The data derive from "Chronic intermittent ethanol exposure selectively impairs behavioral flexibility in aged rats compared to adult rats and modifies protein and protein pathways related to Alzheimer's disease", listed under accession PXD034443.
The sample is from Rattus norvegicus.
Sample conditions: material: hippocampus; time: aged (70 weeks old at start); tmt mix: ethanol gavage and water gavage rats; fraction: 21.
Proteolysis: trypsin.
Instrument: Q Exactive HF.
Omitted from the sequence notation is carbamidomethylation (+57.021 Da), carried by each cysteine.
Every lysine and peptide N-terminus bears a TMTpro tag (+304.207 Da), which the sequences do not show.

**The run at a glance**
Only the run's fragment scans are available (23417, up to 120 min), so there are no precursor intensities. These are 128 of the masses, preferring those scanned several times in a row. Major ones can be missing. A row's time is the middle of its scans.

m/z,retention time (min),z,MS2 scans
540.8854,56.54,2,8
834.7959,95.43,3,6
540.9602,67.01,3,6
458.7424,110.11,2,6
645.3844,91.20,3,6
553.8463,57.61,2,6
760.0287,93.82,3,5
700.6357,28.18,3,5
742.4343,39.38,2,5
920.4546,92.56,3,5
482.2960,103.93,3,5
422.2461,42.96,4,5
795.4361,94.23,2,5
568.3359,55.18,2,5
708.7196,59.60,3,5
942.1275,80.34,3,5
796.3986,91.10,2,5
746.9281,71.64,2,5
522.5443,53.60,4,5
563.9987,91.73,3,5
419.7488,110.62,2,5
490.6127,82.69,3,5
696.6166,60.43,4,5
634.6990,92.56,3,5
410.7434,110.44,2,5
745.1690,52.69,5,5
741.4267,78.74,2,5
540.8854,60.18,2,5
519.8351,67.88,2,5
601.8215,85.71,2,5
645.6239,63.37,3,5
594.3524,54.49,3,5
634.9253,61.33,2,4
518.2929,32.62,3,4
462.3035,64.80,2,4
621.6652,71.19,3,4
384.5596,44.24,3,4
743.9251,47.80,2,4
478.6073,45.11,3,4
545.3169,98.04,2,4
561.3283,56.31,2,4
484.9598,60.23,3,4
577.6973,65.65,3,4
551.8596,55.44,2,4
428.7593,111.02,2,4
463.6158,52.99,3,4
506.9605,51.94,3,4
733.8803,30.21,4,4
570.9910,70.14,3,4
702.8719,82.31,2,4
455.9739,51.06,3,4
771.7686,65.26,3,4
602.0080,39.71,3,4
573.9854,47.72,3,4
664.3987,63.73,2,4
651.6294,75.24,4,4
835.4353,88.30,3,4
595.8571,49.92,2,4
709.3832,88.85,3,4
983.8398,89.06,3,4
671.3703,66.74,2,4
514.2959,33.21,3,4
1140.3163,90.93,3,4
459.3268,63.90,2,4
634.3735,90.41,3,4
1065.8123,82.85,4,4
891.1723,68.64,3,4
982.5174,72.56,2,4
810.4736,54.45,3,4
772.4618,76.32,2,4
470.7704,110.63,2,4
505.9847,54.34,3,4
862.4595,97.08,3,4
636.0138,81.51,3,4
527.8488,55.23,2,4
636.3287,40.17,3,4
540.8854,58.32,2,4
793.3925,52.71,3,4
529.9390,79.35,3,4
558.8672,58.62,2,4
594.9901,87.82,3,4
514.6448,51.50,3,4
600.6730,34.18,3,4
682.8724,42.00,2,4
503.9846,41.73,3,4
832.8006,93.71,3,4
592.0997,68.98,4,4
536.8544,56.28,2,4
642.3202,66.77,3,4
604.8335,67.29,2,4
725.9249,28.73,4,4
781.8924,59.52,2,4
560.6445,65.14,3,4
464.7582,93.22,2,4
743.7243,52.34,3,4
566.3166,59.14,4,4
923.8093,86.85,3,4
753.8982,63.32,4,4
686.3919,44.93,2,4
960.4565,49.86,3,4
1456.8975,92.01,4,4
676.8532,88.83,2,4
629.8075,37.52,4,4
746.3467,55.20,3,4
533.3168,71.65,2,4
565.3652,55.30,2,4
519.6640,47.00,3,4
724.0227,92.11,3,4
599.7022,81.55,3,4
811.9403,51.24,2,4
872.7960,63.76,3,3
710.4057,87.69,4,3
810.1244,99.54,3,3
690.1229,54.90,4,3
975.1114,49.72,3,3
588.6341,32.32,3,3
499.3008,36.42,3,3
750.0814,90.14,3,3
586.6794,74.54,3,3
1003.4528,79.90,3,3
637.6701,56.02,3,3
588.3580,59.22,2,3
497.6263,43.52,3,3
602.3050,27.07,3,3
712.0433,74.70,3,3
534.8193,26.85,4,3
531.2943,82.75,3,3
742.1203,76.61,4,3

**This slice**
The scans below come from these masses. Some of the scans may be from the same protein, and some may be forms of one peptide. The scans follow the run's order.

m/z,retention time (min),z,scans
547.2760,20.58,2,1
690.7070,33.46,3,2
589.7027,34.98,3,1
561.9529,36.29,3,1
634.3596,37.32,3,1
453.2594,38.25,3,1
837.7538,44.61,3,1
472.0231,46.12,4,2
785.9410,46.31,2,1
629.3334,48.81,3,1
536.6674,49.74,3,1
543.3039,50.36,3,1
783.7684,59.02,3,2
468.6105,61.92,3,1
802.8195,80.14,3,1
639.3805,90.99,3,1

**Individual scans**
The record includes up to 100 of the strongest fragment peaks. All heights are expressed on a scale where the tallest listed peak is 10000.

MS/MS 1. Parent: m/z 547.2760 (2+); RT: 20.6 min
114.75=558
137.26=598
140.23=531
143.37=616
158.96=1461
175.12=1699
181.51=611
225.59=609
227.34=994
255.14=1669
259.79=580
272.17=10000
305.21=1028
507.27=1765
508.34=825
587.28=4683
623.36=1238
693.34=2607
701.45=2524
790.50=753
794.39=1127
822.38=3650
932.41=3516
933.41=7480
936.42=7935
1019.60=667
Candidates, best first: {"GDTEDPR": "35%", "another sequence or form": "65%"}
Peak identities:
mz,ion
175.12,y1
255.14,y2-NH3
272.17,y2
305.21,whole tag
794.39,a5
822.38,b5

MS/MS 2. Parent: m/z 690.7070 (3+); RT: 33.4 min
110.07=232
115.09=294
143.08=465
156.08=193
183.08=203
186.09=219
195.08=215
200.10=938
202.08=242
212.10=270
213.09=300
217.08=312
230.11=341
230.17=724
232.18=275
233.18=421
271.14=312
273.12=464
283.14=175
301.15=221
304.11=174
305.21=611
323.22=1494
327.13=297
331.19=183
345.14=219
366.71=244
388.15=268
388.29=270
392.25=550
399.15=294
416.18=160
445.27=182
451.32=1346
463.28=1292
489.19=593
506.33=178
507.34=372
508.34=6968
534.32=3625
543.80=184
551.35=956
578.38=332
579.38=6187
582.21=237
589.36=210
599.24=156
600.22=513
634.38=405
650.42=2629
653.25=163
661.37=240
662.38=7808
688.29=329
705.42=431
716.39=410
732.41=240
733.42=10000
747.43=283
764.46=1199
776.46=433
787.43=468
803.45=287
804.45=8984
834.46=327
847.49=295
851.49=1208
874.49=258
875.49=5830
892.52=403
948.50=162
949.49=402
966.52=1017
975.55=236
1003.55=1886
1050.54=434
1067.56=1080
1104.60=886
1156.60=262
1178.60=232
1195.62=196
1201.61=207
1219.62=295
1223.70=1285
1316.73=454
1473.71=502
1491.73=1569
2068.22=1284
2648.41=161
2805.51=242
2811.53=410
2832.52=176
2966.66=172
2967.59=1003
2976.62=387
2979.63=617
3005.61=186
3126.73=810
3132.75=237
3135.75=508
Candidates, best first: {"SAAQAAAQTN(+0.98)SNAAGK": "99%"}
Peak identities:
mz,ion
115.09,int AA-CO
143.08,int AA
186.09,int NA
200.10,int AQ
202.08,int SN
212.10,int QT-H2O
217.08,int TN(+0.98)
230.11,int QT
271.14,int AAQ
273.12,int SNA
283.14,int AQT-H2O
301.15,int AQT
304.11,int TN(+0.98)S
305.21,whole tag
327.13,int QTN(+0.98)-H2O
345.14,int QTN(+0.98)
388.15,int N(+0.98)SNA
392.25,b1
416.18,int AQTN(+0.98)
445.27,b2-H2O
451.32,y1
463.28,b2
506.33,a3
508.34,y2
534.32,b3
579.38,y3
634.38,a4
650.42,y4
662.38,b4
705.42,a5
716.39,b5-NH3
733.42,b5
747.43,y5-NH3
764.46,y5
776.46,a6
787.43,b6-NH3
804.45,b6
834.46,y6-NH3
847.49,a7
851.49,y6
875.49,b7
948.50,y7-H2O
949.49,y7-NH3
966.52,y7
975.55,a8
1003.55,b8
1050.54,y8-NH3
1067.56,y8
1104.60,b9
1178.60,y9-NH3
1195.62,y9
1201.61,b10-H2O
1219.62,b10
1473.71,b13-H2O
1491.73,b13

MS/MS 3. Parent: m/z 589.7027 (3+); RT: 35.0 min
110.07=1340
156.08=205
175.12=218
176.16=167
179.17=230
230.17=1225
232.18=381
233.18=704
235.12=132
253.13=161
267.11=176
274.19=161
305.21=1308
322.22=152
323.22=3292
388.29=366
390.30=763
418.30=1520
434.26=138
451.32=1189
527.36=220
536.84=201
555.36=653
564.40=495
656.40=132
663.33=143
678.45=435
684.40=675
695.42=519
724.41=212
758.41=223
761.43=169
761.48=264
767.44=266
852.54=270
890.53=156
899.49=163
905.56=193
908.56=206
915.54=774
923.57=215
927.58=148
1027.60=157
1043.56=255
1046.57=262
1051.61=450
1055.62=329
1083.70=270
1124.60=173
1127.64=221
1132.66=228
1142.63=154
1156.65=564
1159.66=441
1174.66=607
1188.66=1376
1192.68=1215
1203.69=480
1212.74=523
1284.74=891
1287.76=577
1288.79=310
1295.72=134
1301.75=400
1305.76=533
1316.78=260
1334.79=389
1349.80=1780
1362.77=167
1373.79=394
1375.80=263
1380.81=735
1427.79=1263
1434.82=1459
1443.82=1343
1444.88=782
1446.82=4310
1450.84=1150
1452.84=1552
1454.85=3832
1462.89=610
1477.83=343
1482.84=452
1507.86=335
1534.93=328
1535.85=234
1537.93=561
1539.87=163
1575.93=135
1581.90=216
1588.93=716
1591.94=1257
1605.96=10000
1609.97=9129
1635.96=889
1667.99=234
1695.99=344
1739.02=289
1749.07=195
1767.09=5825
Candidates, best first: unassigned

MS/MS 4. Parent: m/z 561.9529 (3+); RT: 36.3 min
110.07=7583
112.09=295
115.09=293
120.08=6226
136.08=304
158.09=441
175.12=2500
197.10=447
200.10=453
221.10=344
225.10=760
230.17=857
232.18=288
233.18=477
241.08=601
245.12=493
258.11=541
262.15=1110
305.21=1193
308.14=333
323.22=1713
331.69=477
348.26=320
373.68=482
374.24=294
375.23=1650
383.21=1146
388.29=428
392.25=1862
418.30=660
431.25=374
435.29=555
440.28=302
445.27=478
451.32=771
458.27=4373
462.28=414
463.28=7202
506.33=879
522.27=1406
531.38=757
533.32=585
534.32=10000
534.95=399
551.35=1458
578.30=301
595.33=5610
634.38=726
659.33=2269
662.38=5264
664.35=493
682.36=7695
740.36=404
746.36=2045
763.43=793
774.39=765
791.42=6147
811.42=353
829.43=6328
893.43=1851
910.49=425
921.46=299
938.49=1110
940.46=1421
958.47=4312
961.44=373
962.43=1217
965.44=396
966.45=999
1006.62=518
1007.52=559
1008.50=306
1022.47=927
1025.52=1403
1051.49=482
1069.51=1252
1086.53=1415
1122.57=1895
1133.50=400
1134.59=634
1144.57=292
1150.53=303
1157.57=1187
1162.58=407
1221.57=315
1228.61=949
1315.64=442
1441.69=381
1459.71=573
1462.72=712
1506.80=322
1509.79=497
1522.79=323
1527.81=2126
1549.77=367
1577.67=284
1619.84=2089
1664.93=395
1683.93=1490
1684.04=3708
Candidates, best first: {"SAAQEFSHM(+15.99)LSR": "99%"}
Peak identities:
mz,ion
110.07,immonium H
112.09,immonium R-NH3
120.08,immonium F
158.09,y1-NH3
175.12,y1
197.10,int SH-CO
200.10,int AQ
225.10,int SH
245.12,y2-NH3
258.11,int QE
262.15,y2
305.21,whole tag
373.68,y6^2+
375.23,y3
392.25,b1
435.29,a2
445.27,b2-H2O
458.27,y4-CH4SO
463.28,b2
506.33,a3
522.27,y4
534.32,b3
595.33,y5-CH4SO
634.38,a4
659.33,y5
662.38,b4
682.36,y6-CH4SO
746.36,y6
763.43,a5
774.39,b5-NH3
791.42,b5
829.43,y7-CH4SO
893.43,y7
910.49,a6
921.46,b6-NH3
938.49,b6
958.47,y8-CH4SO
1007.52,b7-H2O
1022.47,y8
1025.52,b7
1086.53,y9-CH4SO
1133.50,y9-NH3
1134.59,a8
1144.57,b8-H2O
1150.53,y9
1157.57,y10-CH4SO
1162.58,b8
1221.57,y10
1228.61,y11-CH4SO

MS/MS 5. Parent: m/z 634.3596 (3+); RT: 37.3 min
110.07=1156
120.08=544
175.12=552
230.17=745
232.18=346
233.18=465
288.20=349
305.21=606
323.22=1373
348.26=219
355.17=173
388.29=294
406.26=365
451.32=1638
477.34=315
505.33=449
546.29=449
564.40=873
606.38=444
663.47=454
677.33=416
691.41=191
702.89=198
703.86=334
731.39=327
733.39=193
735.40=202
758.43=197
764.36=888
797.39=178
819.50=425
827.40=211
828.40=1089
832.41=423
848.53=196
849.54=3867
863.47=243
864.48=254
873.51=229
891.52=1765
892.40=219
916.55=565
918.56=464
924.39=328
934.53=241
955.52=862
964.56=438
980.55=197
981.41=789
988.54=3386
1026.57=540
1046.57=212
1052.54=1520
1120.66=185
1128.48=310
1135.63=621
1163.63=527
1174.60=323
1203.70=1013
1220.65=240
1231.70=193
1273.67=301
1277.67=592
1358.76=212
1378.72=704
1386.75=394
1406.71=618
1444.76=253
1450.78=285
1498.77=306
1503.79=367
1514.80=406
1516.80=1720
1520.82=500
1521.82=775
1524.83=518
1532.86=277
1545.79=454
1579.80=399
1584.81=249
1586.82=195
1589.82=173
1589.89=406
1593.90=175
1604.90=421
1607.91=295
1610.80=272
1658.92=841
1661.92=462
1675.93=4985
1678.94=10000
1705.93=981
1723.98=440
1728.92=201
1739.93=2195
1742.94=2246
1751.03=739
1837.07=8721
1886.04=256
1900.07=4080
Candidates, best first: {"TVEM(+15.99)RDGEVIK": "90%"}
Peak identities:
mz,ion
305.21,whole tag
406.26,b1
451.32,y1
477.34,a2
505.33,b2
564.40,y2
606.38,a3
663.47,y3
849.54,y5
873.51,b5-CH4SO
964.56,y6
988.54,b6-CH4SO
1052.54,b6
1120.66,y7
1174.60,b8-CH4SO
1203.70,y8-CH4SO
1273.67,b9-CH4SO
1378.72,y9-H2O
1386.75,b10-CH4SO

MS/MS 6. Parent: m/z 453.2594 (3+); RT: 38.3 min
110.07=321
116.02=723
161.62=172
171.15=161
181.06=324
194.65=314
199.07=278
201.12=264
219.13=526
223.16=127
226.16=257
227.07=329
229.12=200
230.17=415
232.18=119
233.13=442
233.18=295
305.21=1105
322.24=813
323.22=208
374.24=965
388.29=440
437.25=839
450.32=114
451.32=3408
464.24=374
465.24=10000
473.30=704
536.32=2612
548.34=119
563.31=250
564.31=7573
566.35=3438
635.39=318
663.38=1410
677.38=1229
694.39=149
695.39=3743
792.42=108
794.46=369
Candidates, best first: {"MAGVEDK": "98%"}
Peak identities:
mz,ion
201.12,int VE-CO
226.16,y1^2+
229.12,int VE
305.21,whole tag
451.32,y1
536.32,a3
548.34,y2-H2O
564.31,b3
566.35,y2
635.39,a4
663.38,b4
677.38,y3-H2O
695.39,y3
792.42,b5
794.46,y4

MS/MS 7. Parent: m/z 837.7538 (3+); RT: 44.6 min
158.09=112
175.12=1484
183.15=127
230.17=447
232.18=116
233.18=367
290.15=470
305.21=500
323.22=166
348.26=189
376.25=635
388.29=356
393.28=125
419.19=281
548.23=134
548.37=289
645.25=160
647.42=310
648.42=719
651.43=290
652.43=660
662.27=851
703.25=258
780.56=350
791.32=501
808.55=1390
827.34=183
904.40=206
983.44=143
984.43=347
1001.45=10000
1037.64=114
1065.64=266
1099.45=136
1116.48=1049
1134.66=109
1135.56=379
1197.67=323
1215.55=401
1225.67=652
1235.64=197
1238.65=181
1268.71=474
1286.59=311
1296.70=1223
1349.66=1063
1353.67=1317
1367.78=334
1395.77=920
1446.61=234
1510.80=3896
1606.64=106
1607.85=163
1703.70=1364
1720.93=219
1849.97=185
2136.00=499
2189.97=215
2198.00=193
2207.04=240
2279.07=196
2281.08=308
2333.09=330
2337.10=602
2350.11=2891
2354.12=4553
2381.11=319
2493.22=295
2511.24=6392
Candidates, best first: not identified

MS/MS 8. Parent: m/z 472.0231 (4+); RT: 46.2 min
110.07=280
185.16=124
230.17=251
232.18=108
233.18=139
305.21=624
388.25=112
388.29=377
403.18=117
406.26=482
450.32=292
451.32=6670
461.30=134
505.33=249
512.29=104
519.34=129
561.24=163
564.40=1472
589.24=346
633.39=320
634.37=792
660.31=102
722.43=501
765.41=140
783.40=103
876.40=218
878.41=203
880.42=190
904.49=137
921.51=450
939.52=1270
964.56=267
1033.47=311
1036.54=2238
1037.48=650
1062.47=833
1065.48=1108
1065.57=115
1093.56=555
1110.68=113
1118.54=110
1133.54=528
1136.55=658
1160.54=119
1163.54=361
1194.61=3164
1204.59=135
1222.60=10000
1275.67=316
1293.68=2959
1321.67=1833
Relative to scan 5, the neutral mass is about 15.99 Da lighter. Recurring here: that scan's b1, b2, y1, y2 and y6. Shifted by that mass: that scan's b6 to 1036.54.
Candidates, best first: {"TVEMRDGEVIK": "99%"}
Peak identities:
mz,ion
305.21,whole tag
403.18,int MRD
406.26,b1
451.32,y1
505.33,b2
564.40,y2
634.37,b3
765.41,b4
904.49,b5-NH3
921.51,b5
964.56,y6
1036.54,b6
1065.57,a7
1093.56,b7
1194.61,a8
1204.59,b8-H2O
1222.60,b8
1293.68,a9
1321.67,b9

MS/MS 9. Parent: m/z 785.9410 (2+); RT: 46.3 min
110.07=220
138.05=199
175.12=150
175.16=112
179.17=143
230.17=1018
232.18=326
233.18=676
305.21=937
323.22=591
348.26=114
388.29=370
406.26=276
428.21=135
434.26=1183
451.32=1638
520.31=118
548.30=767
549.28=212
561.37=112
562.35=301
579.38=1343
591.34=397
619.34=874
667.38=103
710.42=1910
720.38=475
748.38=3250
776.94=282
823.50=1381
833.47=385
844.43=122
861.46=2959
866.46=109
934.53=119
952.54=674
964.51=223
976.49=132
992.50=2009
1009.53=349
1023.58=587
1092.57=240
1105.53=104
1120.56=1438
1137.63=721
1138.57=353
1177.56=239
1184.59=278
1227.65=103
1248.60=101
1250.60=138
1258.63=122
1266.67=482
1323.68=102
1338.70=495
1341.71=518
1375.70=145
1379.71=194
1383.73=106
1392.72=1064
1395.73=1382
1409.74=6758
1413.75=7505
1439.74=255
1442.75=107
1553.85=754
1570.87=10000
Candidates, best first: {"ENAELMQK": "99%"}
Peak identities:
mz,ion
305.21,whole tag
406.26,a1
428.21,int NAEL
434.26,b1
451.32,y1
520.31,a2
548.30,b2
561.37,y2-H2O
562.35,y2-NH3
579.38,y2
591.34,a3
619.34,b3
710.42,y3
720.38,a4
748.38,b4
776.94,precursor-H2O^2+
823.50,y4
833.47,a5
844.43,b5-NH3
861.46,b5
934.53,y5-H2O
952.54,y5
964.51,a6
992.50,b6
1023.58,y6
1092.57,a7
1120.56,b7
1137.63,y7
1570.87,precursor

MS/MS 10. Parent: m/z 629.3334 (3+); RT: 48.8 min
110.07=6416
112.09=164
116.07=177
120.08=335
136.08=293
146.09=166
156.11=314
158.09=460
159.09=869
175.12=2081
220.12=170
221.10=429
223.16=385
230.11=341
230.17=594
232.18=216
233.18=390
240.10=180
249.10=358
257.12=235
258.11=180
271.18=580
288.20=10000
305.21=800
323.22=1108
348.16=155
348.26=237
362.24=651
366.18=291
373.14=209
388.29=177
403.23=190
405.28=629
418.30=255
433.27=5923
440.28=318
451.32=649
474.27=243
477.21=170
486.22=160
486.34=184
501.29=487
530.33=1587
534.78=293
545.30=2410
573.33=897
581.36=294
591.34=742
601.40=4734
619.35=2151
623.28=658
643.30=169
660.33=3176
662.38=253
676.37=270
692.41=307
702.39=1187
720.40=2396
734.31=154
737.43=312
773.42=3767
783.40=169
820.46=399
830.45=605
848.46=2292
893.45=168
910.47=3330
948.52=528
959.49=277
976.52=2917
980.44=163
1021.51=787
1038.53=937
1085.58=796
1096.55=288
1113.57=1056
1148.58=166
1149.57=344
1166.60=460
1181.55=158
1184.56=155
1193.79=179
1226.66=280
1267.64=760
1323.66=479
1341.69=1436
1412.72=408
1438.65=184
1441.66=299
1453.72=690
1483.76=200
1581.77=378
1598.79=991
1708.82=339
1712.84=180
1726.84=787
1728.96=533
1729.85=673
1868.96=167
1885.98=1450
Candidates, best first: {"QWTQQHLDAADLR": "99%"}
Peak identities:
mz,ion
110.07,immonium H
112.09,immonium R-NH3
158.09,y1-NH3
159.09,immonium W
175.12,y1
230.11,int TQ
257.12,int QQ
258.11,int DAA
271.18,y2-NH3
288.20,y2
305.21,whole tag
366.18,int HLD
373.14,int DAAD
403.23,y3
405.28,a1
433.27,b1
474.27,y4
545.30,y5
619.35,b2
643.30,y6-NH3
660.33,y6
692.41,a3
702.39,b3-H2O
720.40,b3
773.42,y7
820.46,a4
830.45,b4-H2O
848.46,b4
893.45,y8-NH3
910.47,y8
948.52,a5
959.49,b5-NH3
976.52,b5
1021.51,y9-NH3
1038.53,y9
1085.58,a6
1096.55,b6-NH3
1113.57,b6
1148.58,y10-H2O
1149.57,y10-NH3
1226.66,b7
1267.64,y11
1341.69,b8
1412.72,b9
1453.72,y12
1483.76,b10
1581.77,b11-NH3
1598.79,b11
1885.98,precursor

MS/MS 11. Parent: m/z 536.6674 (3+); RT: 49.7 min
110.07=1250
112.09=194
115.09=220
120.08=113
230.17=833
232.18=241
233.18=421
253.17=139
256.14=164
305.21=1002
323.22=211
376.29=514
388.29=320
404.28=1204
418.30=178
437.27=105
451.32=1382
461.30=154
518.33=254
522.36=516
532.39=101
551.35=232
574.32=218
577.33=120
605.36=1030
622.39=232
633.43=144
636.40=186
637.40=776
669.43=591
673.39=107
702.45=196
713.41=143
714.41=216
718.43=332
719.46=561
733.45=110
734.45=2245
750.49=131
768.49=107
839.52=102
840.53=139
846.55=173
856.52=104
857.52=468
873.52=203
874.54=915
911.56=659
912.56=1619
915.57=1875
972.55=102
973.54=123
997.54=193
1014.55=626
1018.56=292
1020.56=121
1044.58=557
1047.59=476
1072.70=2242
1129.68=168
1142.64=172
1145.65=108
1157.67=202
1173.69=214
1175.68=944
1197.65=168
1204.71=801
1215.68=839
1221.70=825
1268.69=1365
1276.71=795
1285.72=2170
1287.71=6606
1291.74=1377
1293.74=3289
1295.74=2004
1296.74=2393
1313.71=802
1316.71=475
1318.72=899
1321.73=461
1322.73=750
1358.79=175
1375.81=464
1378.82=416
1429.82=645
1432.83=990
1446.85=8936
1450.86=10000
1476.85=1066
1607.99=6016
Candidates, best first: {"VGGSIRPWK": "90%"}
Peak identities:
mz,ion
112.09,immonium R-NH3
305.21,whole tag
376.29,a1
404.28,b1
437.27,y4-NH3^2+
451.32,y1
461.30,b2
518.33,b3
605.36,b4
637.40,y2
718.43,b5
734.45,y3
846.55,a6
857.52,b6-NH3
873.52,y4-NH3
874.54,b6
1129.68,y7-H2O
1157.67,b8
1204.71,y8
1607.99,precursor

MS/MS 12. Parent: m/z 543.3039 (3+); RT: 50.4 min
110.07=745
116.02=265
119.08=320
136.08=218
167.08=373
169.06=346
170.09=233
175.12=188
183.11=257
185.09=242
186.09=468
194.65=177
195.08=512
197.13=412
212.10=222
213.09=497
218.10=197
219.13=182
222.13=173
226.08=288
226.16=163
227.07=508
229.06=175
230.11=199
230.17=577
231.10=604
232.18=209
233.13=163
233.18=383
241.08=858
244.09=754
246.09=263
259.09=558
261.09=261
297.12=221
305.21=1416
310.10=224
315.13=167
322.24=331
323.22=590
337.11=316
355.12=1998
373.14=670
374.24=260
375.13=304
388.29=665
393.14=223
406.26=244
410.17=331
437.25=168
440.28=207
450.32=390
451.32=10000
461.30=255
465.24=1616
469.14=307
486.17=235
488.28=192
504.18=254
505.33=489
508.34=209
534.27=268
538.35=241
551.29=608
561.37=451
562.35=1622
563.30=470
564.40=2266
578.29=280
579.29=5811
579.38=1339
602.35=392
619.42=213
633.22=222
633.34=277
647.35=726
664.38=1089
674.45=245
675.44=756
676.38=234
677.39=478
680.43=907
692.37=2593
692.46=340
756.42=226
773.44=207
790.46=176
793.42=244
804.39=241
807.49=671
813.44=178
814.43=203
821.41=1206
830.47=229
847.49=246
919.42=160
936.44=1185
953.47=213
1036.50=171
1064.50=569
Candidates, best first: {"CNLEDQIK": "99%"}
Peak identities:
mz,ion
226.16,y1^2+
244.09,int DQ
305.21,whole tag
355.12,int EDQ-H2O
373.14,int EDQ
437.25,a1
451.32,y1
465.24,b1
551.29,a2
564.40,y2
579.29,b2
664.38,a3
674.45,y3-H2O
675.44,y3-NH3
692.37,b3
692.46,y3
790.46,y4-NH3
793.42,a4
804.39,b4-NH3
807.49,y4
821.41,b4
919.42,b5-NH3
936.44,b5
1036.50,a6
1064.50,b6

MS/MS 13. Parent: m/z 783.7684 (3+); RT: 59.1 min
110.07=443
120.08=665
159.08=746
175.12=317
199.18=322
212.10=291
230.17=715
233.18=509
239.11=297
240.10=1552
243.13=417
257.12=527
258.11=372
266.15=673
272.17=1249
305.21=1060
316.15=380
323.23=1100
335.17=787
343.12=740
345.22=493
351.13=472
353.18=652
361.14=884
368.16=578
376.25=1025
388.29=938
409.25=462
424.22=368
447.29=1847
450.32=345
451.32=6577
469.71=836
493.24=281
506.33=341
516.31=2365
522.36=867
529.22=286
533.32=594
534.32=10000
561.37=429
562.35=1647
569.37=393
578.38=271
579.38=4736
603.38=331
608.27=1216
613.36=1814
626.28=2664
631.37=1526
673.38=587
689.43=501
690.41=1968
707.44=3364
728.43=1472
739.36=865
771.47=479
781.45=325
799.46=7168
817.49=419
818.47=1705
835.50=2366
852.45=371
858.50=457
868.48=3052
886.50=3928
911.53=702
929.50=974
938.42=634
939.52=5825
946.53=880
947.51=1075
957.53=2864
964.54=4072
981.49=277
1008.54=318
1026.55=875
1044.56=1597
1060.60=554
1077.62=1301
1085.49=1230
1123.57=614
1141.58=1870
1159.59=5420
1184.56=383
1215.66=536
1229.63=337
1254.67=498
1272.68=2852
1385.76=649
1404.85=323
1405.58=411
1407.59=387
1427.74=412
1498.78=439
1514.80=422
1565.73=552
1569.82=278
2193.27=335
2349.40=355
Candidates, best first: {"AASPPASASDLIEQQQK": "99%"}
Peak identities:
mz,ion
159.08,int AS
240.10,int EQ-H2O
243.13,int IE
257.12,int QQ
258.11,int EQ
266.15,int PPA
305.21,whole tag
316.15,int SDL
353.18,int ASPP
361.14,int SASD
376.25,b1
424.22,int PPASA
447.29,b2
451.32,y1
506.33,a3
516.31,b3-H2O
529.22,int PASASD
534.32,b3
561.37,y2-H2O
562.35,y2-NH3
579.38,y2
603.38,a4
613.36,b4-H2O
631.37,b4
689.43,y3-H2O
690.41,y3-NH3
707.44,y3
728.43,b5
771.47,a6
781.45,b6-H2O
799.46,b6
817.49,y4-H2O
818.47,y4-NH3
835.50,y4
858.50,a7
868.48,b7-H2O
886.50,b7
939.52,b8-H2O
946.53,y5-H2O
947.51,y5-NH3
957.53,b8
964.54,y5
1026.55,b9-H2O
1044.56,b9
1060.60,y6-NH3
1077.62,y6
1141.58,b10-H2O
1159.59,b10
1254.67,b11-H2O
1272.68,b11
1385.76,b12
1514.80,b13

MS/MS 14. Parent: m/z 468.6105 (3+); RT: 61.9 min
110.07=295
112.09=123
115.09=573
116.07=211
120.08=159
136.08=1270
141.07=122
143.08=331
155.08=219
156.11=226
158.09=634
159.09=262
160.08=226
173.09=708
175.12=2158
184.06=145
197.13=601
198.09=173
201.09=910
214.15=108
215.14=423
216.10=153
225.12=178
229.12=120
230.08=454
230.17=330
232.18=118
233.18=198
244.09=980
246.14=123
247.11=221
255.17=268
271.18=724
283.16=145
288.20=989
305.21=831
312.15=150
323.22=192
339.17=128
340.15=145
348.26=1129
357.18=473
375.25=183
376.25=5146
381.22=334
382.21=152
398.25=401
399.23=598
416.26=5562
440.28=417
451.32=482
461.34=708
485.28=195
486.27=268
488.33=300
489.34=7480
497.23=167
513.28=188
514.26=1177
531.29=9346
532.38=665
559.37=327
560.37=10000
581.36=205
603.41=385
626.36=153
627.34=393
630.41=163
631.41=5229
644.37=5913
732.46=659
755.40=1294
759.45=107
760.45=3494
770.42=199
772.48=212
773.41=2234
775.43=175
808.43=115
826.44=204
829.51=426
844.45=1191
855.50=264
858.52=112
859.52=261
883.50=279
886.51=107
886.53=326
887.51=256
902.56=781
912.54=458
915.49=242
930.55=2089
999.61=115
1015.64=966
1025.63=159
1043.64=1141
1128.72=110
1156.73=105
Candidates, best first: {"ALAAELN(+0.98)QLR": "99%"}
Peak identities:
mz,ion
112.09,immonium R-NH3
115.09,int AA-CO
143.08,int AA
158.09,y1-NH3
173.09,int AE-CO
175.12,y1
201.09,int AE
216.10,int N(+0.98)Q-CO
229.12,int LN(+0.98)
244.09,int N(+0.98)Q
271.18,y2-NH3
288.20,y2
305.21,whole tag
348.26,a1
357.18,int LN(+0.98)Q
376.25,b1
398.25,y3-H2O
399.23,y3-NH3
416.26,y3
461.34,a2
489.34,b2
513.28,y4-H2O
514.26,y4-NH3
531.29,y4
532.38,a3
560.37,b3
603.41,a4
627.34,y5-NH3
631.41,b4
644.37,y5
732.46,a5
755.40,y6-H2O
760.45,b5
773.41,y6
826.44,y7-H2O
844.45,y7
915.49,y8

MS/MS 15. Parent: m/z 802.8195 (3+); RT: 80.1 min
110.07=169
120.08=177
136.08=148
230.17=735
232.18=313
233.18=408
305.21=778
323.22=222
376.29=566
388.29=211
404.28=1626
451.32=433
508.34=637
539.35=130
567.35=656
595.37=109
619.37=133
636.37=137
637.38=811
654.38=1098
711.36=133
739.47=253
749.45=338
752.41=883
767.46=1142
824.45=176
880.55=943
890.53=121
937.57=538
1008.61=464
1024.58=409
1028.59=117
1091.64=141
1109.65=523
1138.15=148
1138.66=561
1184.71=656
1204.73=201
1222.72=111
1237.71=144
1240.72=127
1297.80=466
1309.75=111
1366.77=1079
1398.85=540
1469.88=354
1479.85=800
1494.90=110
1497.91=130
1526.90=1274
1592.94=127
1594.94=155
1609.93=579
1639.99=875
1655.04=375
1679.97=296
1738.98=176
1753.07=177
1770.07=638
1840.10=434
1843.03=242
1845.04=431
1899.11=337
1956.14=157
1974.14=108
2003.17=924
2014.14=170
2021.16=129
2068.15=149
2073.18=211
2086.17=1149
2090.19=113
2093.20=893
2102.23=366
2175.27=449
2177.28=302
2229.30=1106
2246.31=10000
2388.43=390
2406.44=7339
Candidates, best first: {"VYSILGATLKDEGK": "99%"}
Peak identities:
mz,ion
136.08,immonium Y
305.21,whole tag
376.29,a1
404.28,b1
451.32,y1
508.34,y2
539.35,a2
567.35,b2
619.37,y3-H2O
636.37,b3-H2O
637.38,y3
654.38,b3
739.47,a4
749.45,b4-H2O
752.41,y4
767.46,b4
880.55,b5
937.57,b6
1008.61,b7
1091.64,b8-H2O
1109.65,b8
1184.71,y5
1204.73,b9-H2O
1297.80,y6
1398.85,y7
1469.88,y8
1526.90,y9
1639.99,y10
1655.04,b10
1753.07,y11
1770.07,b11
1840.10,y12
1899.11,b12
1956.14,b13
2003.17,y13
2406.44,precursor

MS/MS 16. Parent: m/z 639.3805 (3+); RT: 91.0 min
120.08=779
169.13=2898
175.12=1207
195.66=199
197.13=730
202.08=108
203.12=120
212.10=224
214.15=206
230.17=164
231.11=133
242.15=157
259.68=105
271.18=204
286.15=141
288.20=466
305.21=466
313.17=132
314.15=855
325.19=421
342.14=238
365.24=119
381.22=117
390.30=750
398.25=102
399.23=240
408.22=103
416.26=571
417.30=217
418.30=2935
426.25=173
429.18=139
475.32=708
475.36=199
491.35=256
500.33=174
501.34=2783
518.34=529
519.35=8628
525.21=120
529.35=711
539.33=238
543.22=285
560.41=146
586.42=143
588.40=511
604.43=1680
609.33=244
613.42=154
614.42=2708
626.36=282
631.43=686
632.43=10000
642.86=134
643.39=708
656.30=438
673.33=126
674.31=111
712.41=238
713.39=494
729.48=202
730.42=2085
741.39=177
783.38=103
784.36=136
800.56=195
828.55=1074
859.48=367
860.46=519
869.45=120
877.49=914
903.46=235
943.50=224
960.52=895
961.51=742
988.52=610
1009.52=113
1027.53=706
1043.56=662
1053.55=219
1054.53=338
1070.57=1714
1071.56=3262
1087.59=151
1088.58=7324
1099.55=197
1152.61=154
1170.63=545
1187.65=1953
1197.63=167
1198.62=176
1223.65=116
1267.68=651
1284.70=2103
Candidates, best first: {"ITIPVQT(-18.01)FSNLQIR": "90%"}
Peak identities:
mz,ion
120.08,immonium F
169.13,int PV-CO
175.12,y1
197.13,int PV
202.08,int SN
203.12,int T(-18.01)F-CO
212.10,int QT(-18.01)
214.15,int LQ-CO
231.11,int T(-18.01)F
242.15,int LQ
271.18,y2-NH3
288.20,y2
305.21,whole tag
325.19,int PVQ
390.30,a1
398.25,y3-H2O
399.23,y3-NH3
408.22,int PVQT(-18.01)
416.26,y3
418.30,b1
491.35,a2
501.34,b2-H2O
519.35,b2
529.35,y4
604.43,a3
614.42,b3-H2O
626.36,y5-NH3
632.43,b3
642.86,y11^2+
643.39,y5
712.41,y6-H2O
713.39,y6-NH3
729.48,b4
730.42,y6
800.56,a5
828.55,b5
859.48,y7-H2O
860.46,y7-NH3
877.49,y7
943.50,y8-NH3
960.52,y8
1070.57,y9-H2O
1071.56,y9-NH3
1088.58,y9
1170.63,y10-NH3
1187.65,y10
1267.68,y11-NH3
1284.70,y11

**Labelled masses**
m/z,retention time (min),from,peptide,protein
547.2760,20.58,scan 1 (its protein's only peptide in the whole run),GDTEDPR (only a guess),"Abca7, if the peptide is right (rests on one peptide)"
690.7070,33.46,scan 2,SAAQAAAQTN(+0.98)SNAAGK,Serbp1
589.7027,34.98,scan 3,unknown,-
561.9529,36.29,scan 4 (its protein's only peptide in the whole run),SAAQEFSHM(+15.99)LSR,Cntnap1 (rests on one peptide)
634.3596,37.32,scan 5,TVEM(+15.99)RDGEVIK,Gfap
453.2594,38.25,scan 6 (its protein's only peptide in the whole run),MAGVEDK,Dnah6 (rests on one peptide)
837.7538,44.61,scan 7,unknown,-
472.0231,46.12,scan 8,TVEMRDGEVIK,Gfap
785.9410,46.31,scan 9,ENAELMQK,Mia3
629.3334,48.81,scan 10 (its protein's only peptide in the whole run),QWTQQHLDAADLR,Notch1 (rests on one peptide)
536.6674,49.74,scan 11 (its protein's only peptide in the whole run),VGGSIRPWK,Arhgap21 (rests on one peptide)
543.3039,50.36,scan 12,CNLEDQIK,Mia3
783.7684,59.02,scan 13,AASPPASASDLIEQQQK,Strip1
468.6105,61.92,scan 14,ALAAELN(+0.98)QLR,Gfap
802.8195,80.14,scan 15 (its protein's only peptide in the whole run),VYSILGATLKDEGK,Wdr1 (rests on one peptide)
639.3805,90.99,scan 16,ITIPVQT(-18.01)FSNLQIR,Gfap

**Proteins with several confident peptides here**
- Scans 5, 8, 14 and 16: 3 peptides of Glial fibrillary acidic protein (Gfap, P47819). These scans cover residues 94-103, 375-388 and 410-420 of its 430 residues.
- Scans 9 and 12: 2 peptides of MIA SH3 domain ER export factor 3 (Mia3, A0ABK0LMS4). These scans cover residues 1292-1299 and 1552-1559 of its 1968 residues.